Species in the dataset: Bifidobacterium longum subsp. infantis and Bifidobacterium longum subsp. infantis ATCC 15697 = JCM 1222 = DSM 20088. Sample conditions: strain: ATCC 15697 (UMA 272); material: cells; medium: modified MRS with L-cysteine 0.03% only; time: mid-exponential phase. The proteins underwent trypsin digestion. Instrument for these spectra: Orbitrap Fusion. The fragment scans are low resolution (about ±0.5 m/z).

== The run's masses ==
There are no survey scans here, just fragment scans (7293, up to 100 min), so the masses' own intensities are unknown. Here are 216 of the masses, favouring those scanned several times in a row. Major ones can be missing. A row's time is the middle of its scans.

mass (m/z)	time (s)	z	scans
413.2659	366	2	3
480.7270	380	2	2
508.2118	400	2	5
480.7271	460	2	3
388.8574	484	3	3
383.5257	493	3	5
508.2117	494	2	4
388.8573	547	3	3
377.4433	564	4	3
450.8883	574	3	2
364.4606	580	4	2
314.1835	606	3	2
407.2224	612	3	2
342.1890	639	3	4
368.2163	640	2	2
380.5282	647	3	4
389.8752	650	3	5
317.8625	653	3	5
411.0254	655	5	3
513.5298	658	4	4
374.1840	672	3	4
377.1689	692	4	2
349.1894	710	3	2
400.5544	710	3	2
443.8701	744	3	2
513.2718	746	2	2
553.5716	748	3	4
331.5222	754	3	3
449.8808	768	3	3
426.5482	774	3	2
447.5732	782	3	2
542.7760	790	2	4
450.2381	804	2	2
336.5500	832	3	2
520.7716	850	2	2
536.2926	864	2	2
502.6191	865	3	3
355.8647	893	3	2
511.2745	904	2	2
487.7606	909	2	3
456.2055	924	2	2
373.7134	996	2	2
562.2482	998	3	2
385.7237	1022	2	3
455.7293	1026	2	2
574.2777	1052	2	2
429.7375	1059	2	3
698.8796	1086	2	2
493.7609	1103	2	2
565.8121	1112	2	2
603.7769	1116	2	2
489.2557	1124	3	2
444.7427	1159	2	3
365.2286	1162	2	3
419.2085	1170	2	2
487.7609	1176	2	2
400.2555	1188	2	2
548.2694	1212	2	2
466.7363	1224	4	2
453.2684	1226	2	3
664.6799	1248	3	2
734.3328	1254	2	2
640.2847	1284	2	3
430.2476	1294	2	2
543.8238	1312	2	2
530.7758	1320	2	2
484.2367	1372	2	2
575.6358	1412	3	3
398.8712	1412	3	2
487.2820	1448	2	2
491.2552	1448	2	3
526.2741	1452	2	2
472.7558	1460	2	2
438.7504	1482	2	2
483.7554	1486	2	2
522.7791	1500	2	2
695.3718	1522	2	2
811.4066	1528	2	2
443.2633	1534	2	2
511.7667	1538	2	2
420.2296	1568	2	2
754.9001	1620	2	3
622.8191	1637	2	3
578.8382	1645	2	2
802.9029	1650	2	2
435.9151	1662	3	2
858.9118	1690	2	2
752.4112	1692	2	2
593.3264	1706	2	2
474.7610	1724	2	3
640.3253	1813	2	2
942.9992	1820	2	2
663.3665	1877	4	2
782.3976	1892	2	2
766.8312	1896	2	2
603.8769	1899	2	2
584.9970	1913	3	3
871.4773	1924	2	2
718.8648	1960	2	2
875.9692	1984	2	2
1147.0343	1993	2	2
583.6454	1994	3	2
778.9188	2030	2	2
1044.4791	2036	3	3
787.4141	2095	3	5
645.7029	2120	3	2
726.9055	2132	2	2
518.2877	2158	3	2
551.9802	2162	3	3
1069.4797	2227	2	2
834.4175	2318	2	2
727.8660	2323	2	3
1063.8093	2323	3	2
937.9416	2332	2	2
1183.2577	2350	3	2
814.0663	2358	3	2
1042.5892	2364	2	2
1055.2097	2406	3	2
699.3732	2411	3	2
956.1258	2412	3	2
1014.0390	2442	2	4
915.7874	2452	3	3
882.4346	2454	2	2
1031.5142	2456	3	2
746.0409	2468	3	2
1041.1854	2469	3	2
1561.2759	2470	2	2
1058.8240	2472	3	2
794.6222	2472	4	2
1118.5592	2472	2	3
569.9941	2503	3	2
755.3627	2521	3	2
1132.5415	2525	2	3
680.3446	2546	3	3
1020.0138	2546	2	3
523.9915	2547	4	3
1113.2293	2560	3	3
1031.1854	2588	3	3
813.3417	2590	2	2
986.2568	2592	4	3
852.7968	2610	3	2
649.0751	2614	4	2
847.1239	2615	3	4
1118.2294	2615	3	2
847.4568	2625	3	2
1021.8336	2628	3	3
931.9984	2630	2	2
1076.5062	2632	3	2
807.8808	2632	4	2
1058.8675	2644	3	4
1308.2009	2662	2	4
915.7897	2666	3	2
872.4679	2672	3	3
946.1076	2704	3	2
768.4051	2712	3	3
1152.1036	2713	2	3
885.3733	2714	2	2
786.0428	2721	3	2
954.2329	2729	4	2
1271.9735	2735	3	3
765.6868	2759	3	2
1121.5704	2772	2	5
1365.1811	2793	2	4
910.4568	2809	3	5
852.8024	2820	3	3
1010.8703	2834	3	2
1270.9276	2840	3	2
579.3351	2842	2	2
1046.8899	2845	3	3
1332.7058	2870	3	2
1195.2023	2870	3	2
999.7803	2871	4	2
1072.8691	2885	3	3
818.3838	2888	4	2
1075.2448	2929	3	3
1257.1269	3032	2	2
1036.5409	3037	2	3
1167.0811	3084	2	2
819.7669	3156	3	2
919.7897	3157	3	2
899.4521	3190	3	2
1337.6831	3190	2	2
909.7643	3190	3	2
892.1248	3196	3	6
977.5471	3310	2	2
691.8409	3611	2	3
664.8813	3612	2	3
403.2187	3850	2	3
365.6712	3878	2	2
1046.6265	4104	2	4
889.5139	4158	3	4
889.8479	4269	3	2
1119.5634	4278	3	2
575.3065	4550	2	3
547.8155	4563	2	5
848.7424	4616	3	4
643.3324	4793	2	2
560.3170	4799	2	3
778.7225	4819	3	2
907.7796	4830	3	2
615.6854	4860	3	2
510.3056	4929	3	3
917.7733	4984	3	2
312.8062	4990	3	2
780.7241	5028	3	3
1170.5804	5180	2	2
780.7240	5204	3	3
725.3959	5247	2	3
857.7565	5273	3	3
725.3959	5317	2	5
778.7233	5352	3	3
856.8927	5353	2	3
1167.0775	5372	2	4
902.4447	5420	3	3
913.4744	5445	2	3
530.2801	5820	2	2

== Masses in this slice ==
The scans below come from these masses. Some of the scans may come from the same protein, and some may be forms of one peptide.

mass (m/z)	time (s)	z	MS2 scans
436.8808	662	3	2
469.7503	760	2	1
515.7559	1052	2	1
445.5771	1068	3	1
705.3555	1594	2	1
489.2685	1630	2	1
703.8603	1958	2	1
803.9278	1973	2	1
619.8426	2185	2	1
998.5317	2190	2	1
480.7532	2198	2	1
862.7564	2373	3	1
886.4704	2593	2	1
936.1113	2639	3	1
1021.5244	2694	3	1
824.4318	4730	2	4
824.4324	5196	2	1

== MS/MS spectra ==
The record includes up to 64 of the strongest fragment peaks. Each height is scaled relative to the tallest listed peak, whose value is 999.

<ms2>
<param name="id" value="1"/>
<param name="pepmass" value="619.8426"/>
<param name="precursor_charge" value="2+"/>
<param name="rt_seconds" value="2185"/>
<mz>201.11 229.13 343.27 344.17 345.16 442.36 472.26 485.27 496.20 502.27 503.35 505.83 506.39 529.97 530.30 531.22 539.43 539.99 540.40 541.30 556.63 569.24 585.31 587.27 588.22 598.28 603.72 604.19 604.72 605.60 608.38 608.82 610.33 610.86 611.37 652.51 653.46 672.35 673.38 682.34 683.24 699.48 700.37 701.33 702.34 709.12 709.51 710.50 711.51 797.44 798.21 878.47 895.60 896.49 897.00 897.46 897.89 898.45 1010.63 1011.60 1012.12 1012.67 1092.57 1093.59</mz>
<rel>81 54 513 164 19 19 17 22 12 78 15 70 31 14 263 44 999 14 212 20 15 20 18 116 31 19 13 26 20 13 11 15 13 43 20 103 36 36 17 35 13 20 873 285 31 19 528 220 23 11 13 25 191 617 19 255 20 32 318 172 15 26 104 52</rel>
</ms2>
Identified fragments: 201.11 = a2, 229.13 = b2, 343.27 = y3, 344.17 = b3, 442.36 = y4, 502.27 = a4, 505.83 = y9++, 530.30 = b4, 531.22 = b4 isotope, 539.43 = y5, 587.27 = b5, 588.22 = b5 isotope, 610.86 = parent-H2O++, 652.51 = y6, 653.46 = y6 isotope, 672.35 = a6, 682.34 = b6-H2O, 683.24 = b6-H2O isotope, 700.37 = b6, 701.33 = b6 isotope, 709.51 = y7, 710.50 = y7 isotope, 797.44 = b7, 895.60 = y8, 896.49 = b8, 1010.63 = y9, 1011.60 = y9 isotope, 1092.57 = b10, 1093.59 = b10 isotope
Plausible peptides:
  DIDWGIPVPVK, probability 99%
From: Methionine--tRNA ligase (metG, B7GP85)

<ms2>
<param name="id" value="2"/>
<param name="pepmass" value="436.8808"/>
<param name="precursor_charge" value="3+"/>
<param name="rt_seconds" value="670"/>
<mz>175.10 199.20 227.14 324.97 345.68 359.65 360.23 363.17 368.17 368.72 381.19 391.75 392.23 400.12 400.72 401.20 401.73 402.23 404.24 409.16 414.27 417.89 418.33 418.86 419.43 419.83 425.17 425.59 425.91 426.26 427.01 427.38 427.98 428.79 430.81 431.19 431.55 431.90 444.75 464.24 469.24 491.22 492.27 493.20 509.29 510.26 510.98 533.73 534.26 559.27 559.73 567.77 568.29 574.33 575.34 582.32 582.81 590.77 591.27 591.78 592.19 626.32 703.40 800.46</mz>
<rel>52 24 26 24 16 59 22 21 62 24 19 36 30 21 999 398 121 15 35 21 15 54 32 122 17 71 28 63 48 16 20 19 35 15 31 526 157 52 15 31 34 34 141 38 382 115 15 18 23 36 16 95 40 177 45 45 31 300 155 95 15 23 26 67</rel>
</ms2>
Identified fragments: 175.10 = y1, 368.17 = b6++, 400.72 = y7++, 404.24 = y3, 431.19 = parent-H2O+++, 469.24 = y8++, 491.22 = b4-H2O, 492.27 = b4-NH3, 493.20 = b4-NH3 isotope, 509.29 = b4, 567.77 = b10++, 574.33 = y5, 575.34 = y5 isotope, 590.77 = y10++, 703.40 = y6, 800.46 = y7
Plausible peptides:
  KNEHPEGLNDR, probability 99%
From: ABC transporter related (Blon_2386, B7GNT5)

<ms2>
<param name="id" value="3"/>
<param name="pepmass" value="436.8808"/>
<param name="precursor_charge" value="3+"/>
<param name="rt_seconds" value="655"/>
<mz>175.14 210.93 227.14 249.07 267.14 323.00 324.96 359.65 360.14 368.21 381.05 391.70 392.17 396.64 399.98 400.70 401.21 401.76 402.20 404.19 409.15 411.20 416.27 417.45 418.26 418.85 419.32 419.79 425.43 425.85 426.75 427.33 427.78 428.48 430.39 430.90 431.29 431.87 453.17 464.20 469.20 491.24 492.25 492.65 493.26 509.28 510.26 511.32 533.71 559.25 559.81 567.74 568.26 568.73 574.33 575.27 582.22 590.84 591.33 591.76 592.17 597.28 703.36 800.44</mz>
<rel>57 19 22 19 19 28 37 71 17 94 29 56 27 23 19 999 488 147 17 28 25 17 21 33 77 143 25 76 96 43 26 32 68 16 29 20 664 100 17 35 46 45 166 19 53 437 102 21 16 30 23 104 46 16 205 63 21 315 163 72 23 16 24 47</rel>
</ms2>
The same precursor as scan 2 and at about the same time. Recurring here: scan 2's b10++, y1, y3, y5, y6, y7, y7++ and y10++.
Identified fragments: 175.14 = y1, 368.21 = b6++, 400.70 = y7++, 404.19 = y3, 431.29 = parent-H2O+++, 491.24 = b4-H2O, 492.25 = b4-NH3, 509.28 = b4, 567.74 = b10++, 574.33 = y5, 575.27 = y5 isotope, 590.84 = y10++, 703.36 = y6, 800.44 = y7
Plausible peptides:
  KNEHPEGLNDR, probability 99%
From: ABC transporter related (Blon_2386, B7GNT5)

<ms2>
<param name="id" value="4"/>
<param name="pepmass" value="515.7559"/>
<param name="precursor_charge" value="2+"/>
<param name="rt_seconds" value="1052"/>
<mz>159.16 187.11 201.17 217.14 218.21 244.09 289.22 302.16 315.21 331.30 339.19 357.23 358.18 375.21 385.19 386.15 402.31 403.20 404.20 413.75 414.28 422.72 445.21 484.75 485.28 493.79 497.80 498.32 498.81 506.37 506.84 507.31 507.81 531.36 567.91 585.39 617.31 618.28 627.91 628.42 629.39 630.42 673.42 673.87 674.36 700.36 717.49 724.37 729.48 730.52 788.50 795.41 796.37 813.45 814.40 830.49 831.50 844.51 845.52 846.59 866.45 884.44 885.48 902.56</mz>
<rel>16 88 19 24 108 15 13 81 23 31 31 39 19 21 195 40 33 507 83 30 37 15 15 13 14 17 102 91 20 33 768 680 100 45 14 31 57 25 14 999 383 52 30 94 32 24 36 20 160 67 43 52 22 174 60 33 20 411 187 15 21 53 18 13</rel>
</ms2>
Identified fragments: 187.11 = b2, 218.21 = y2, 302.16 = b3, 331.30 = y3, 375.21 = a4, 385.19 = b4-H2O, 402.31 = y4, 403.20 = b4, 404.20 = b4 isotope, 506.84 = parent-H2O++, 531.36 = y5, 628.42 = y6, 700.36 = b7, 729.48 = y7, 730.52 = y7 isotope, 795.41 = b8-H2O, 796.37 = b8-H2O isotope, 813.45 = b8, 814.40 = b8 isotope, 844.51 = y8, 845.52 = y8 isotope, 866.45 = b9-H2O, 884.44 = b9, 885.48 = b9 isotope
Plausible peptides:
  ADDTPEAIAK, probability 99%
From: Adenylate kinase (adk, Q8G3Z8)

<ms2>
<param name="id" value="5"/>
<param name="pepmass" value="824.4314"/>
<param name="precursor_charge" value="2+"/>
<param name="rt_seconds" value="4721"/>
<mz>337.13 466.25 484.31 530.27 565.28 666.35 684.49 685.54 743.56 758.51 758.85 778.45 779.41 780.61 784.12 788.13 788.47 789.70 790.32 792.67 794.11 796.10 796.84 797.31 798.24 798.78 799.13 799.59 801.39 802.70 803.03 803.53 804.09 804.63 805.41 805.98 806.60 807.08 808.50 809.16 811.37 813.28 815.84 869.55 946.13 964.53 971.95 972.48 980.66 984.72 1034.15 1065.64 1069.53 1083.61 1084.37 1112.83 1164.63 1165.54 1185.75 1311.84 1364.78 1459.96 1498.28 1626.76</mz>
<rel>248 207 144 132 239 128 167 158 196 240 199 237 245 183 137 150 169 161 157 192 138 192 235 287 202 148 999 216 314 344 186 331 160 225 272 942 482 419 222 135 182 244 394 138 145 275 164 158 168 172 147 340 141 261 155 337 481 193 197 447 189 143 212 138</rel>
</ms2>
Identified fragments: 337.13 = y3, 466.25 = b5-H2O, 484.31 = b5, 565.28 = y5, 666.35 = b7-H2O, 684.49 = b7, 779.41 = y7, 815.84 = parent-H2O++, 869.55 = b9, 964.53 = y9, 1065.64 = b11-H2O, 1083.61 = b11, 1164.63 = y11, 1165.54 = y11 isotope, 1311.84 = b13, 1364.78 = y13
Plausible peptides:
  AIVTVAEGQTIDIFGN, probability 90%
From: Large ribosomal subunit protein uL23 (rplW, B7GND8)

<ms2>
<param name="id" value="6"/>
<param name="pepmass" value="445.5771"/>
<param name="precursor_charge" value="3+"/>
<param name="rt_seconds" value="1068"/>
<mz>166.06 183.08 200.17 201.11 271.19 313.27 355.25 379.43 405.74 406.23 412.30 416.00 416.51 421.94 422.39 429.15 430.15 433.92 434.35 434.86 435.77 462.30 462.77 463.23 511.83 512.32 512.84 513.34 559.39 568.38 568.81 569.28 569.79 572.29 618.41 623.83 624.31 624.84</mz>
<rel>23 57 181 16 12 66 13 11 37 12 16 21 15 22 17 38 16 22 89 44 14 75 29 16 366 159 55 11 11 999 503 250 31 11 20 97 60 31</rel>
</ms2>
Identified fragments: 183.08 = b2-NH3, 200.17 = b2, 313.27 = b3, 405.74 = y7++, 462.30 = y8++, 511.83 = y9++, 568.38 = y10++, 623.83 = y11-NH3++ or y11-H2O++
Plausible peptides:
  AQIVLTHEGNPR, probability 99%
From: Ribosome hibernation promoting factor (hpf, B7GQH0)

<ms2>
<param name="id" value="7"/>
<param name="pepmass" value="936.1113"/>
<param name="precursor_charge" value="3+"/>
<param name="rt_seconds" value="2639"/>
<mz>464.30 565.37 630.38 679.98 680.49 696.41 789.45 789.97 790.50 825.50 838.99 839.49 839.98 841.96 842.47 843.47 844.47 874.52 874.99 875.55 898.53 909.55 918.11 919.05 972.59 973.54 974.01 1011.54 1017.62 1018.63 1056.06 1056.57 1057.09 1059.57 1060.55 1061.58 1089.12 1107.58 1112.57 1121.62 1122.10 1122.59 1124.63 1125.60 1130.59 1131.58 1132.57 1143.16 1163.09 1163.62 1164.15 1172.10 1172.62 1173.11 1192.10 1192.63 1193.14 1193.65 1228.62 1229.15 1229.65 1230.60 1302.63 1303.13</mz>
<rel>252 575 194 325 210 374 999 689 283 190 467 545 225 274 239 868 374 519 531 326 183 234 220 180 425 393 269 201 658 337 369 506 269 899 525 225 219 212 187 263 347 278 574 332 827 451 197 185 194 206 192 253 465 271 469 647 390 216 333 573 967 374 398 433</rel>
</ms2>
Identified fragments: 464.30 = y4, 565.37 = y5, 630.38 = b7, 696.41 = y6, 789.45 = b16++, 825.50 = y7-H2O, 838.99 = b17++, 841.96 = y15++, 843.47 = y7, 844.47 = y7 isotope, 874.52 = b18++, 898.53 = y16++, 918.11 = b19++, 972.59 = y8, 1011.54 = b11, 1056.06 = b21++, 1059.57 = y9, 1060.55 = y9 isotope, 1089.12 = y20++, 1107.58 = b12-NH3, 1112.57 = y10-H2O or b22-H2O++, 1121.62 = b22++, 1124.63 = b12, 1125.60 = b12 isotope, 1130.59 = y10, 1131.58 = y10 isotope, 1163.09 = b23-H2O++, 1172.10 = b23++, 1229.65 = y11, 1230.60 = y11 isotope
Plausible peptides:
  GGETGPMGPLNLPEQVVASEFMTMEGK, probability 90%
From: Methionine--tRNA ligase (metG, B7GP85)

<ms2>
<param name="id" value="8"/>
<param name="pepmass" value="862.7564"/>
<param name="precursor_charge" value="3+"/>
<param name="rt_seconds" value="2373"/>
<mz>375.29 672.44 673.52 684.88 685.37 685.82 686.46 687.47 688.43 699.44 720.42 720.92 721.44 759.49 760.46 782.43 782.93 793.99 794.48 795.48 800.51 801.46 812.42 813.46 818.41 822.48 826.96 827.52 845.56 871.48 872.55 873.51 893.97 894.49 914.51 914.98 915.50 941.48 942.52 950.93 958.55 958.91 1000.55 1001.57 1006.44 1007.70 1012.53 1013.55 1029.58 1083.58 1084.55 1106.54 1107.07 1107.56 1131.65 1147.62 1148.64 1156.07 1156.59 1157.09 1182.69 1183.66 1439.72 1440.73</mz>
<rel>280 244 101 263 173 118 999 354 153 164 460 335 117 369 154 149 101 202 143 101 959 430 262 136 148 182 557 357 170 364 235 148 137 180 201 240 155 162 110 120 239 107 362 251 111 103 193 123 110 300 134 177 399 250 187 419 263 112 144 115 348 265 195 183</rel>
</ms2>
Identified fragments: 375.29 = y3, 684.88 = b14++, 686.46 = y6, 687.47 = y6 isotope, 699.44 = b7, 720.42 = b15++, 782.43 = y7-H2O, 793.99 = b16++, 800.51 = y7, 801.46 = y7 isotope, 812.42 = b8, 813.46 = b8 isotope, 871.48 = y8, 872.55 = y8 isotope, 893.97 = b18++, 941.48 = b9, 942.52 = b9 isotope, 950.93 = b19++, 1000.55 = y9, 1001.57 = y9 isotope, 1012.53 = b10, 1013.55 = b10 isotope, 1083.58 = b11, 1084.55 = b11 isotope, 1106.54 = b22++, 1147.62 = y10, 1148.64 = y10 isotope, 1156.07 = b23++, 1182.69 = b12, 1183.66 = b12 isotope, 1439.72 = b15, 1440.73 = b15 isotope
Plausible peptides:
  IVEDNGAIEAAVDAAFEANPDVVEK, probability 99%
From: Aspartyl/glutamyl-tRNA(Asn/Gln) amidotransferase subunit B (gatB, B7GTU7)

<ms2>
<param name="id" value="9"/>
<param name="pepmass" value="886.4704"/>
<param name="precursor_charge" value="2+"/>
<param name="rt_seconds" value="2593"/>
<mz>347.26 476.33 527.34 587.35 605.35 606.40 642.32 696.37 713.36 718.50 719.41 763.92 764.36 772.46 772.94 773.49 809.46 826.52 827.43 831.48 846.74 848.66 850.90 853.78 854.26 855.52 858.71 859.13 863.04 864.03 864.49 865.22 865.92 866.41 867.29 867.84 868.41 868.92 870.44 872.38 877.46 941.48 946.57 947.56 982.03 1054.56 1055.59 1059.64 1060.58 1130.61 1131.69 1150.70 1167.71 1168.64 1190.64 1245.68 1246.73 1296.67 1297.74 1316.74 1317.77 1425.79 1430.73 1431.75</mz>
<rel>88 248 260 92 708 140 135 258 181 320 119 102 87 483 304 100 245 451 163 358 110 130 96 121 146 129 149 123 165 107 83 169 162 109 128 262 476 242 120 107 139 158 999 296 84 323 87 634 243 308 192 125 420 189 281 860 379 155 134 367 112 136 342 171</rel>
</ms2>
Identified fragments: 347.26 = y3, 476.33 = y4, 527.34 = b5, 587.35 = y5-H2O, 605.35 = y5, 606.40 = y5 isotope, 642.32 = b6, 696.37 = b7-NH3, 713.36 = b7, 718.50 = y6, 719.41 = y6 isotope, 772.46 = y14++, 809.46 = b8-NH3, 826.52 = b8, 827.43 = b8 isotope, 831.48 = y7, 877.46 = parent-H2O++, 941.48 = b9, 946.57 = y8, 947.56 = y8 isotope, 1054.56 = b10, 1055.59 = b10 isotope, 1059.64 = y9, 1060.58 = y9 isotope, 1130.61 = y10, 1131.69 = y10 isotope, 1150.70 = b11-NH3, 1167.71 = b11, 1168.64 = b11 isotope, 1245.68 = y11, 1246.73 = y11 isotope, 1296.67 = b12, 1297.74 = b12 isotope, 1316.74 = y12, 1317.77 = y12 isotope, 1425.79 = b13, 1430.73 = y13, 1431.75 = y13 isotope
Plausible peptides:
  DILNADALDLIEETVK, probability 99%
From: Aspartyl/glutamyl-tRNA(Asn/Gln) amidotransferase subunit B (gatB, B7GTU7)

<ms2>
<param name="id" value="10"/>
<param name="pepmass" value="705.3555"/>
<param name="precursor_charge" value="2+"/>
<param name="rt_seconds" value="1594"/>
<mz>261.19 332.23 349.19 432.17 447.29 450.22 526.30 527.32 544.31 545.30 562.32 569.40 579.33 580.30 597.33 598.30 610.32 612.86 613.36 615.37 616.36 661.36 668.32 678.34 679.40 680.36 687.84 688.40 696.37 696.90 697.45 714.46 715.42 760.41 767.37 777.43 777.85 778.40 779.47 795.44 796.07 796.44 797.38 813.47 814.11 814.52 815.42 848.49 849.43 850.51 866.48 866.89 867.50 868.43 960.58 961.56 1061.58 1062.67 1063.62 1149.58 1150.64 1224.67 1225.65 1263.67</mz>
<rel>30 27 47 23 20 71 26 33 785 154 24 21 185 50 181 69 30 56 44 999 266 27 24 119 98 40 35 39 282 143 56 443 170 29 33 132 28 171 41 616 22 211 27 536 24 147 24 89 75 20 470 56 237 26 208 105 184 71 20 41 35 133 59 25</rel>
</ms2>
Identified fragments: 261.19 = y2, 349.19 = b3, 432.17 = b4-H2O, 447.29 = y4, 450.22 = b4, 526.30 = y5-H2O, 527.32 = y5-NH3, 544.31 = y5, 545.30 = y5 isotope, 569.40 = a5, 579.33 = b5-H2O, 597.33 = b5, 612.86 = y11++, 615.37 = y6, 616.36 = y6 isotope, 678.34 = b6-H2O, 714.46 = y7, 715.42 = y7 isotope, 777.43 = b7-H2O, 778.40 = b7-NH3, 779.47 = b7-NH3 isotope, 795.44 = b7, 813.47 = y8, 848.49 = b8-H2O, 866.48 = b8, 960.58 = y9, 961.56 = y9 isotope, 1061.58 = y10, 1062.67 = y10 isotope, 1149.58 = b11, 1150.64 = b11 isotope, 1224.67 = y11, 1225.65 = y11 isotope, 1263.67 = b12
Plausible peptides:
  GQYTFVVAPDANK, probability 99%
From: Large ribosomal subunit protein uL23 (rplW, B7GND8)

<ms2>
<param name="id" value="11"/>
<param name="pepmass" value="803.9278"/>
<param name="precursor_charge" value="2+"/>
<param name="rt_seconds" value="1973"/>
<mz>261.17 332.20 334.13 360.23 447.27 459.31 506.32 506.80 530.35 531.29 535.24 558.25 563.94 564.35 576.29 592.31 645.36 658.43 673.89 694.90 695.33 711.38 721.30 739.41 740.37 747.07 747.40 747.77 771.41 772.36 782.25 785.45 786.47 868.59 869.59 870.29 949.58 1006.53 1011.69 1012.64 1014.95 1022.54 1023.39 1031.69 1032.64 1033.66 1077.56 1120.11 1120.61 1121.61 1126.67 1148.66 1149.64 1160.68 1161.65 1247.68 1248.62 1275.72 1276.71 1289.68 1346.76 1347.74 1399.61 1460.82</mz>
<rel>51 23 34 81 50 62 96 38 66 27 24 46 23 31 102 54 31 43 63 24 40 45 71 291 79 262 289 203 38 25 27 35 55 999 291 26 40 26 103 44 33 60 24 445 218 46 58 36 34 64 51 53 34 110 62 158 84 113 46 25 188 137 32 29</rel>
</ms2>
Identified fragments: 332.20 = b3, 360.23 = y3, 447.27 = b4, 459.31 = y4, 530.35 = y5, 531.29 = y5 isotope, 558.25 = b5-H2O, 576.29 = b5, 658.43 = y6, 673.89 = y12++, 711.38 = a6, 721.30 = b6-H2O, 739.41 = b6, 740.37 = b6 isotope, 747.40 = y13++, 868.59 = y8, 869.59 = y8 isotope, 949.58 = b8, 1031.69 = y9, 1032.64 = y9 isotope, 1077.56 = b9, 1120.61 = a10, 1148.66 = b10, 1149.64 = b10 isotope, 1160.68 = y10, 1161.65 = y10 isotope, 1247.68 = b11, 1248.62 = b11 isotope, 1275.72 = y11, 1276.71 = y11 isotope, 1346.76 = y12 or b12, 1460.82 = b13
Plausible peptides:
  LFADEYPIQAVVNK, probability 99%
From: Beta sliding clamp (Blon_0003, B7GSG1)

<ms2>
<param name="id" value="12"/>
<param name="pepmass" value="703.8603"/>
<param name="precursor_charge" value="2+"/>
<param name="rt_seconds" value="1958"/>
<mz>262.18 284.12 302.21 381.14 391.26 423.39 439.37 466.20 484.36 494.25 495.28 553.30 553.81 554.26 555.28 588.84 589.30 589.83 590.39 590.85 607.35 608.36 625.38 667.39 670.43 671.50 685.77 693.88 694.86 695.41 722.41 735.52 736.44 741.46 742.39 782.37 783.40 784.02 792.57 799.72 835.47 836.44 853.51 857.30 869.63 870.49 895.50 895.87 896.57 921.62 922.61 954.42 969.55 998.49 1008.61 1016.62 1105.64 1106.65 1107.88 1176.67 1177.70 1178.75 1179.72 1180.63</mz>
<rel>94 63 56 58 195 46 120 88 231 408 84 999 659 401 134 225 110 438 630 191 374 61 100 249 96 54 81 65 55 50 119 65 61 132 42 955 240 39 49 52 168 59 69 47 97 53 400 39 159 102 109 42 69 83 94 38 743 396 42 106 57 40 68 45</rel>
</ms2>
Identified fragments: 262.18 = y2, 284.12 = b3-H2O, 302.21 = b3, 381.14 = b4-H2O, 391.26 = y3, 439.37 = y7-H2O++, 484.36 = a5, 494.25 = b5-H2O, 495.28 = b5-H2O isotope, 553.30 = y9++, 588.84 = y10++, 607.35 = b6-H2O, 608.36 = b6-H2O isotope, 625.38 = b6, 667.39 = y5, 722.41 = b7-H2O, 782.37 = y6, 783.40 = y6 isotope, 835.47 = b8-H2O, 836.44 = b8-H2O isotope, 853.51 = b8, 895.50 = y7, 998.49 = b9-H2O, 1008.61 = y8, 1016.62 = b9, 1105.64 = y9, 1106.65 = y9 isotope, 1176.67 = y10, 1177.70 = y10 isotope
Plausible peptides:
  ETAPLLDIYESR, probability 99%
From: a variant or close relative of Adenylate kinase (adk, Q8G3Z8)

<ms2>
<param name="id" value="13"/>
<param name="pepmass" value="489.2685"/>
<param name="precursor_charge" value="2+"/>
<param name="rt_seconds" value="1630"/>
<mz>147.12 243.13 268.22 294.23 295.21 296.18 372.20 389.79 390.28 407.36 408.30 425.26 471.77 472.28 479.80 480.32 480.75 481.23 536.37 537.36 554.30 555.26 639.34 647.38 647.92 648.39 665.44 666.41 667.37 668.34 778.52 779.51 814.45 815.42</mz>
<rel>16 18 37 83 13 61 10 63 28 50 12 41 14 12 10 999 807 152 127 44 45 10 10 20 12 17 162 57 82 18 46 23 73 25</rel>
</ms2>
Identified fragments: 294.23 = y2, 296.18 = b3-NH3, 389.79 = y6++, 390.28 = y3-NH3, 407.36 = y3, 408.30 = y3 isotope, 480.32 = parent-H2O++, 536.37 = y4, 537.36 = y4 isotope, 554.30 = b5-NH3, 555.26 = b5-NH3 isotope, 647.38 = y5-H2O, 665.44 = y5, 667.37 = b6-NH3, 668.34 = b6-NH3 isotope, 778.52 = y6, 779.51 = y6 isotope, 814.45 = b7-NH3, 815.42 = b7-NH3 isotope
Plausible peptides:
  QAIEEIFK, probability 99%
From: Large ribosomal subunit protein uL23 (rplW, B7GND8)

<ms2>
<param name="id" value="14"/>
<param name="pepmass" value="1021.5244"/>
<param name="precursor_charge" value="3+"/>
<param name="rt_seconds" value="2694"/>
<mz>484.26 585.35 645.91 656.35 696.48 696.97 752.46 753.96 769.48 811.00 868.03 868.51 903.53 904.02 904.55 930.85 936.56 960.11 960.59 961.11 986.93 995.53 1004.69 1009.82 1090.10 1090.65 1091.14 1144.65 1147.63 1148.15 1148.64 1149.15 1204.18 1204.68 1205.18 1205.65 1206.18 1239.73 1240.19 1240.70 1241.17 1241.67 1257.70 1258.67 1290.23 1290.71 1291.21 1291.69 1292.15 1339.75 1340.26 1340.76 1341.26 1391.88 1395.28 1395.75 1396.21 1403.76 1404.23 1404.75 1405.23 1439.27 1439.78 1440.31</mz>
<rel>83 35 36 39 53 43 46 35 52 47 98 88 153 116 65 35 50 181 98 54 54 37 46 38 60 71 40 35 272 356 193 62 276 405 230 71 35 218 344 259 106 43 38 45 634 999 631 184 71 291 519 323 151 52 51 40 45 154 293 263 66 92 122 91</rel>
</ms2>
Identified fragments: 484.26 = b5, 585.35 = b6, 645.91 = y12++, 656.35 = b7, 696.48 = y13++, 752.46 = b8-NH3, 753.96 = y14++, 769.48 = b8, 868.03 = y16++, 903.53 = y17++, 960.11 = y18++ or y27+++, 995.53 = b10-H2O, 1090.10 = y20++, 1144.65 = b11, 1147.63 = y21++, 1204.18 = y22++, 1239.73 = y23++, 1240.70 = b12-NH3, 1257.70 = b12, 1290.23 = y24++, 1290.71 = y12, 1339.75 = y25++, 1391.88 = y13, 1403.76 = y26++, 1439.27 = y27++
Plausible peptides:
  NAAQVTALDEMLADLDTPLDHVVALEAAR, probability 99%
From: Adenylate kinase (adk, Q8G3Z8)

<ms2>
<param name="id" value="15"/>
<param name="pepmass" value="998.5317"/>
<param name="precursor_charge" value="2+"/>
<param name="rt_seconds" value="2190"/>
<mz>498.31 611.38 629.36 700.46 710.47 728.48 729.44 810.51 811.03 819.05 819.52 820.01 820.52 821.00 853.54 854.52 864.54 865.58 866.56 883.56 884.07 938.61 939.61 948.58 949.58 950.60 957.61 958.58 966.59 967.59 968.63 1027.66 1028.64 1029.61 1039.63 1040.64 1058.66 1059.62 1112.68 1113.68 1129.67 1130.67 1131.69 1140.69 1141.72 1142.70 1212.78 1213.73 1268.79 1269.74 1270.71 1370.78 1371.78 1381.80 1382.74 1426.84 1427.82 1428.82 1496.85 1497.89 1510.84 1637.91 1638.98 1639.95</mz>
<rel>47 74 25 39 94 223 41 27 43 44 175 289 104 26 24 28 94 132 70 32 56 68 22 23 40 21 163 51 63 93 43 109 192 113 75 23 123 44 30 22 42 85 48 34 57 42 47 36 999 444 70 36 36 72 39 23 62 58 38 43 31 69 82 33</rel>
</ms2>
Identified fragments: 700.46 = a7, 710.47 = b7-H2O, 728.48 = b7, 729.44 = b7 isotope, 938.61 = b9, 957.61 = y9, 958.58 = y9 isotope, 1039.63 = b10, 1058.66 = y10, 1059.62 = y10 isotope, 1268.79 = y12, 1269.74 = y12 isotope, 1381.80 = y13, 1382.74 = y13 isotope, 1510.84 = y14
Plausible peptides:
  GVSLEELPITPADVAEVEK, probability 90%
From: Aspartyl/glutamyl-tRNA(Asn/Gln) amidotransferase subunit B (gatB, B7GTU7)

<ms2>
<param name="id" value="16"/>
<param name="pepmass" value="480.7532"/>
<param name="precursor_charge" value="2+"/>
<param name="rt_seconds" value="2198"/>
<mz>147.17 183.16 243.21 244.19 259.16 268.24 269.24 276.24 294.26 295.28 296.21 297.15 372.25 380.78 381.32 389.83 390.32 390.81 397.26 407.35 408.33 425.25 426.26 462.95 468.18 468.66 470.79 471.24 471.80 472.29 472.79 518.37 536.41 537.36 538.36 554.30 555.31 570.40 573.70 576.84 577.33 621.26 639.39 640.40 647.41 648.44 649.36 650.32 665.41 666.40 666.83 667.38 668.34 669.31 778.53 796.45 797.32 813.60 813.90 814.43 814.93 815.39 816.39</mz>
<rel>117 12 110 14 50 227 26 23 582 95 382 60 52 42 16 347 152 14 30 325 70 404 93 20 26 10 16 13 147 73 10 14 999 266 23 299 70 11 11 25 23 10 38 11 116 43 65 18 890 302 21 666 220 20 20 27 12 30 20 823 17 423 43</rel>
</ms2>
Against scan 13, the neutral mass is about 17.03 Da lighter. Shared peaks include that scan's y2, y3, y4, y5, y6 and y6++.
Identified fragments: 147.17 = y1, 268.24 = a3, 276.24 = y2-H2O, 294.26 = y2, 296.21 = b3, 389.83 = y6++, 397.26 = a4, 407.35 = y3, 425.25 = b4, 426.26 = b4 isotope, 471.80 = parent-H2O++, 536.41 = y4, 537.36 = y4 isotope, 554.30 = b5, 555.31 = b5 isotope, 639.39 = a6, 647.41 = y5-H2O, 649.36 = b6-H2O, 665.41 = y5, 666.40 = y5 isotope, 667.38 = b6, 668.34 = b6 isotope, 778.53 = y6, 796.45 = b7-H2O, 797.32 = b7-H2O isotope, 814.43 = b7
Plausible peptides:
  [Gln->pyro-Glu]-QAIEEIFK, probability 99%
From: Large ribosomal subunit protein uL23 (rplW, B7GND8)

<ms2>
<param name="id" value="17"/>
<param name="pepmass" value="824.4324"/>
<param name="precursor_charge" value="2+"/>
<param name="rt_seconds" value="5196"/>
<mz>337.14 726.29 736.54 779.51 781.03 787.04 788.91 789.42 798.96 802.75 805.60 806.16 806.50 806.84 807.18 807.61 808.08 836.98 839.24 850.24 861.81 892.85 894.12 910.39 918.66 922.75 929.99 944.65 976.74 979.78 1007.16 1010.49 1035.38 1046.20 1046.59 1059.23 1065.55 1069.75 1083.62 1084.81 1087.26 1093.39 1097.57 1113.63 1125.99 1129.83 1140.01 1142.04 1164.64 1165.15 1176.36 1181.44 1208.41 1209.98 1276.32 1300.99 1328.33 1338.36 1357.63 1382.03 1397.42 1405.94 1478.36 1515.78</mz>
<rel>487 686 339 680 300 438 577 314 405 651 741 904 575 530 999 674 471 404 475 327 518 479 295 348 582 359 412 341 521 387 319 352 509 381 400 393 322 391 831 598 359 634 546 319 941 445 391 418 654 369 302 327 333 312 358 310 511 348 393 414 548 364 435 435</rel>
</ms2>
Same precursor as scan 5, but 8 min later. Recurring here: scan 5's b11, y3, y7 and y11.
Identified fragments: 337.14 = y3, 779.51 = y7, 1083.62 = b11, 1084.81 = b11 isotope, 1093.39 = y10, 1164.64 = y11, 1515.78 = b15
Plausible peptides:
  AIVTVAEGQTIDIFGN, probability 90%
From: Large ribosomal subunit protein uL23 (rplW, B7GND8)

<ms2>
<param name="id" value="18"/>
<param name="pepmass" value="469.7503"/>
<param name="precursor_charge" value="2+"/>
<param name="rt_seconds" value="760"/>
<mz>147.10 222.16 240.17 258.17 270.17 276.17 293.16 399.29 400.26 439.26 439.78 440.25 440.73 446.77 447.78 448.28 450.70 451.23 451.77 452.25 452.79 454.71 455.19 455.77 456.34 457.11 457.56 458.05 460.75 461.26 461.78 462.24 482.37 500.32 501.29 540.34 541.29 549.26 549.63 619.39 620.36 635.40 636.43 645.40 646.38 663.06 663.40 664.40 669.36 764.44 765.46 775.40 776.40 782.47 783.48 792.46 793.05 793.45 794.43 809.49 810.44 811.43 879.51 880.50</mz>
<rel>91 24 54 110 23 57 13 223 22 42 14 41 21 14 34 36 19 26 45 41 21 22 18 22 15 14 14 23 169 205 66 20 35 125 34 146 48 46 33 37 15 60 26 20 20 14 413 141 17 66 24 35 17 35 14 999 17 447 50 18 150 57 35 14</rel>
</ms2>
Identified fragments: 147.10 = y1, 258.17 = y2-H2O, 270.17 = b2, 276.17 = y2, 399.29 = b3, 400.26 = b3 isotope, 439.26 = y3, 460.75 = parent-H2O++, 482.37 = b4-H2O, 500.32 = b4, 501.29 = b4 isotope, 540.34 = y4, 541.29 = y4 isotope, 635.40 = a5, 645.40 = b5-H2O, 663.40 = b5, 664.40 = b5 isotope, 775.40 = b6-NH3, 776.40 = b6-NH3 isotope, 782.47 = y6, 783.48 = y6 isotope, 792.46 = b6
Plausible peptides:
  RLETYEK, probability 99%
From: Adenylate kinase (adk, Q8G3Z8)

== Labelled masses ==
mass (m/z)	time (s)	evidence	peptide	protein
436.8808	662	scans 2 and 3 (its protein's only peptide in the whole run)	KNEHPEGLNDR	ABC transporter related (B7GNT5) (rests on one peptide)
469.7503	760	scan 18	RLETYEK	adk
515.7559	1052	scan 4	ADDTPEAIAK	adk
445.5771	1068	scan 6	AQIVLTHEGNPR	hpf
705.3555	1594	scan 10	GQYTFVVAPDANK	rplW
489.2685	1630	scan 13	QAIEEIFK	rplW
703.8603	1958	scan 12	ETAPLLDIYESR	a variant or close relative of adk
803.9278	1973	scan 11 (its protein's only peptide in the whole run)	LFADEYPIQAVVNK	Beta sliding clamp (B7GSG1) (rests on one peptide)
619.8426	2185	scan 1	DIDWGIPVPVK	metG
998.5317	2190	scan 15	GVSLEELPITPADVAEVEK	gatB
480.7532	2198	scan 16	[Gln->pyro-Glu]-QAIEEIFK	rplW
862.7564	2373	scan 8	IVEDNGAIEAAVDAAFEANPDVVEK	gatB
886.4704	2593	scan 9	DILNADALDLIEETVK	gatB
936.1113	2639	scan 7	GGETGPMGPLNLPEQVVASEFMTMEGK	metG
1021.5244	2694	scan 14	NAAQVTALDEMLADLDTPLDHVVALEAAR	adk
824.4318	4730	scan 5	AIVTVAEGQTIDIFGN	rplW
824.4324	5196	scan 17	AIVTVAEGQTIDIFGN	rplW

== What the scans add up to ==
- Scans 1 and 7: 2 peptides of Methionine--tRNA ligase (metG, B7GP85). These scans cover residues 232-242 and 320-346 of its 621 residues.
- Scans 4, 12, 14 and 18: 4 peptides of Adenylate kinase (adk, Q8G3Z8) or of its close relatives.
- Scans 5, 10, 13, 16 and 17: 3 peptides of Large ribosomal subunit protein uL23 (rplW, B7GND8). These scans cover residues 28-40, 45-52 and 83-98 of its 98 residues.
- Scans 8, 9 and 15: 3 peptides of Aspartyl/glutamyl-tRNA(Asn/Gln) amidotransferase subunit B (gatB, B7GTU7). These scans cover residues 342-357, 381-399 and 436-460 of its 499 residues.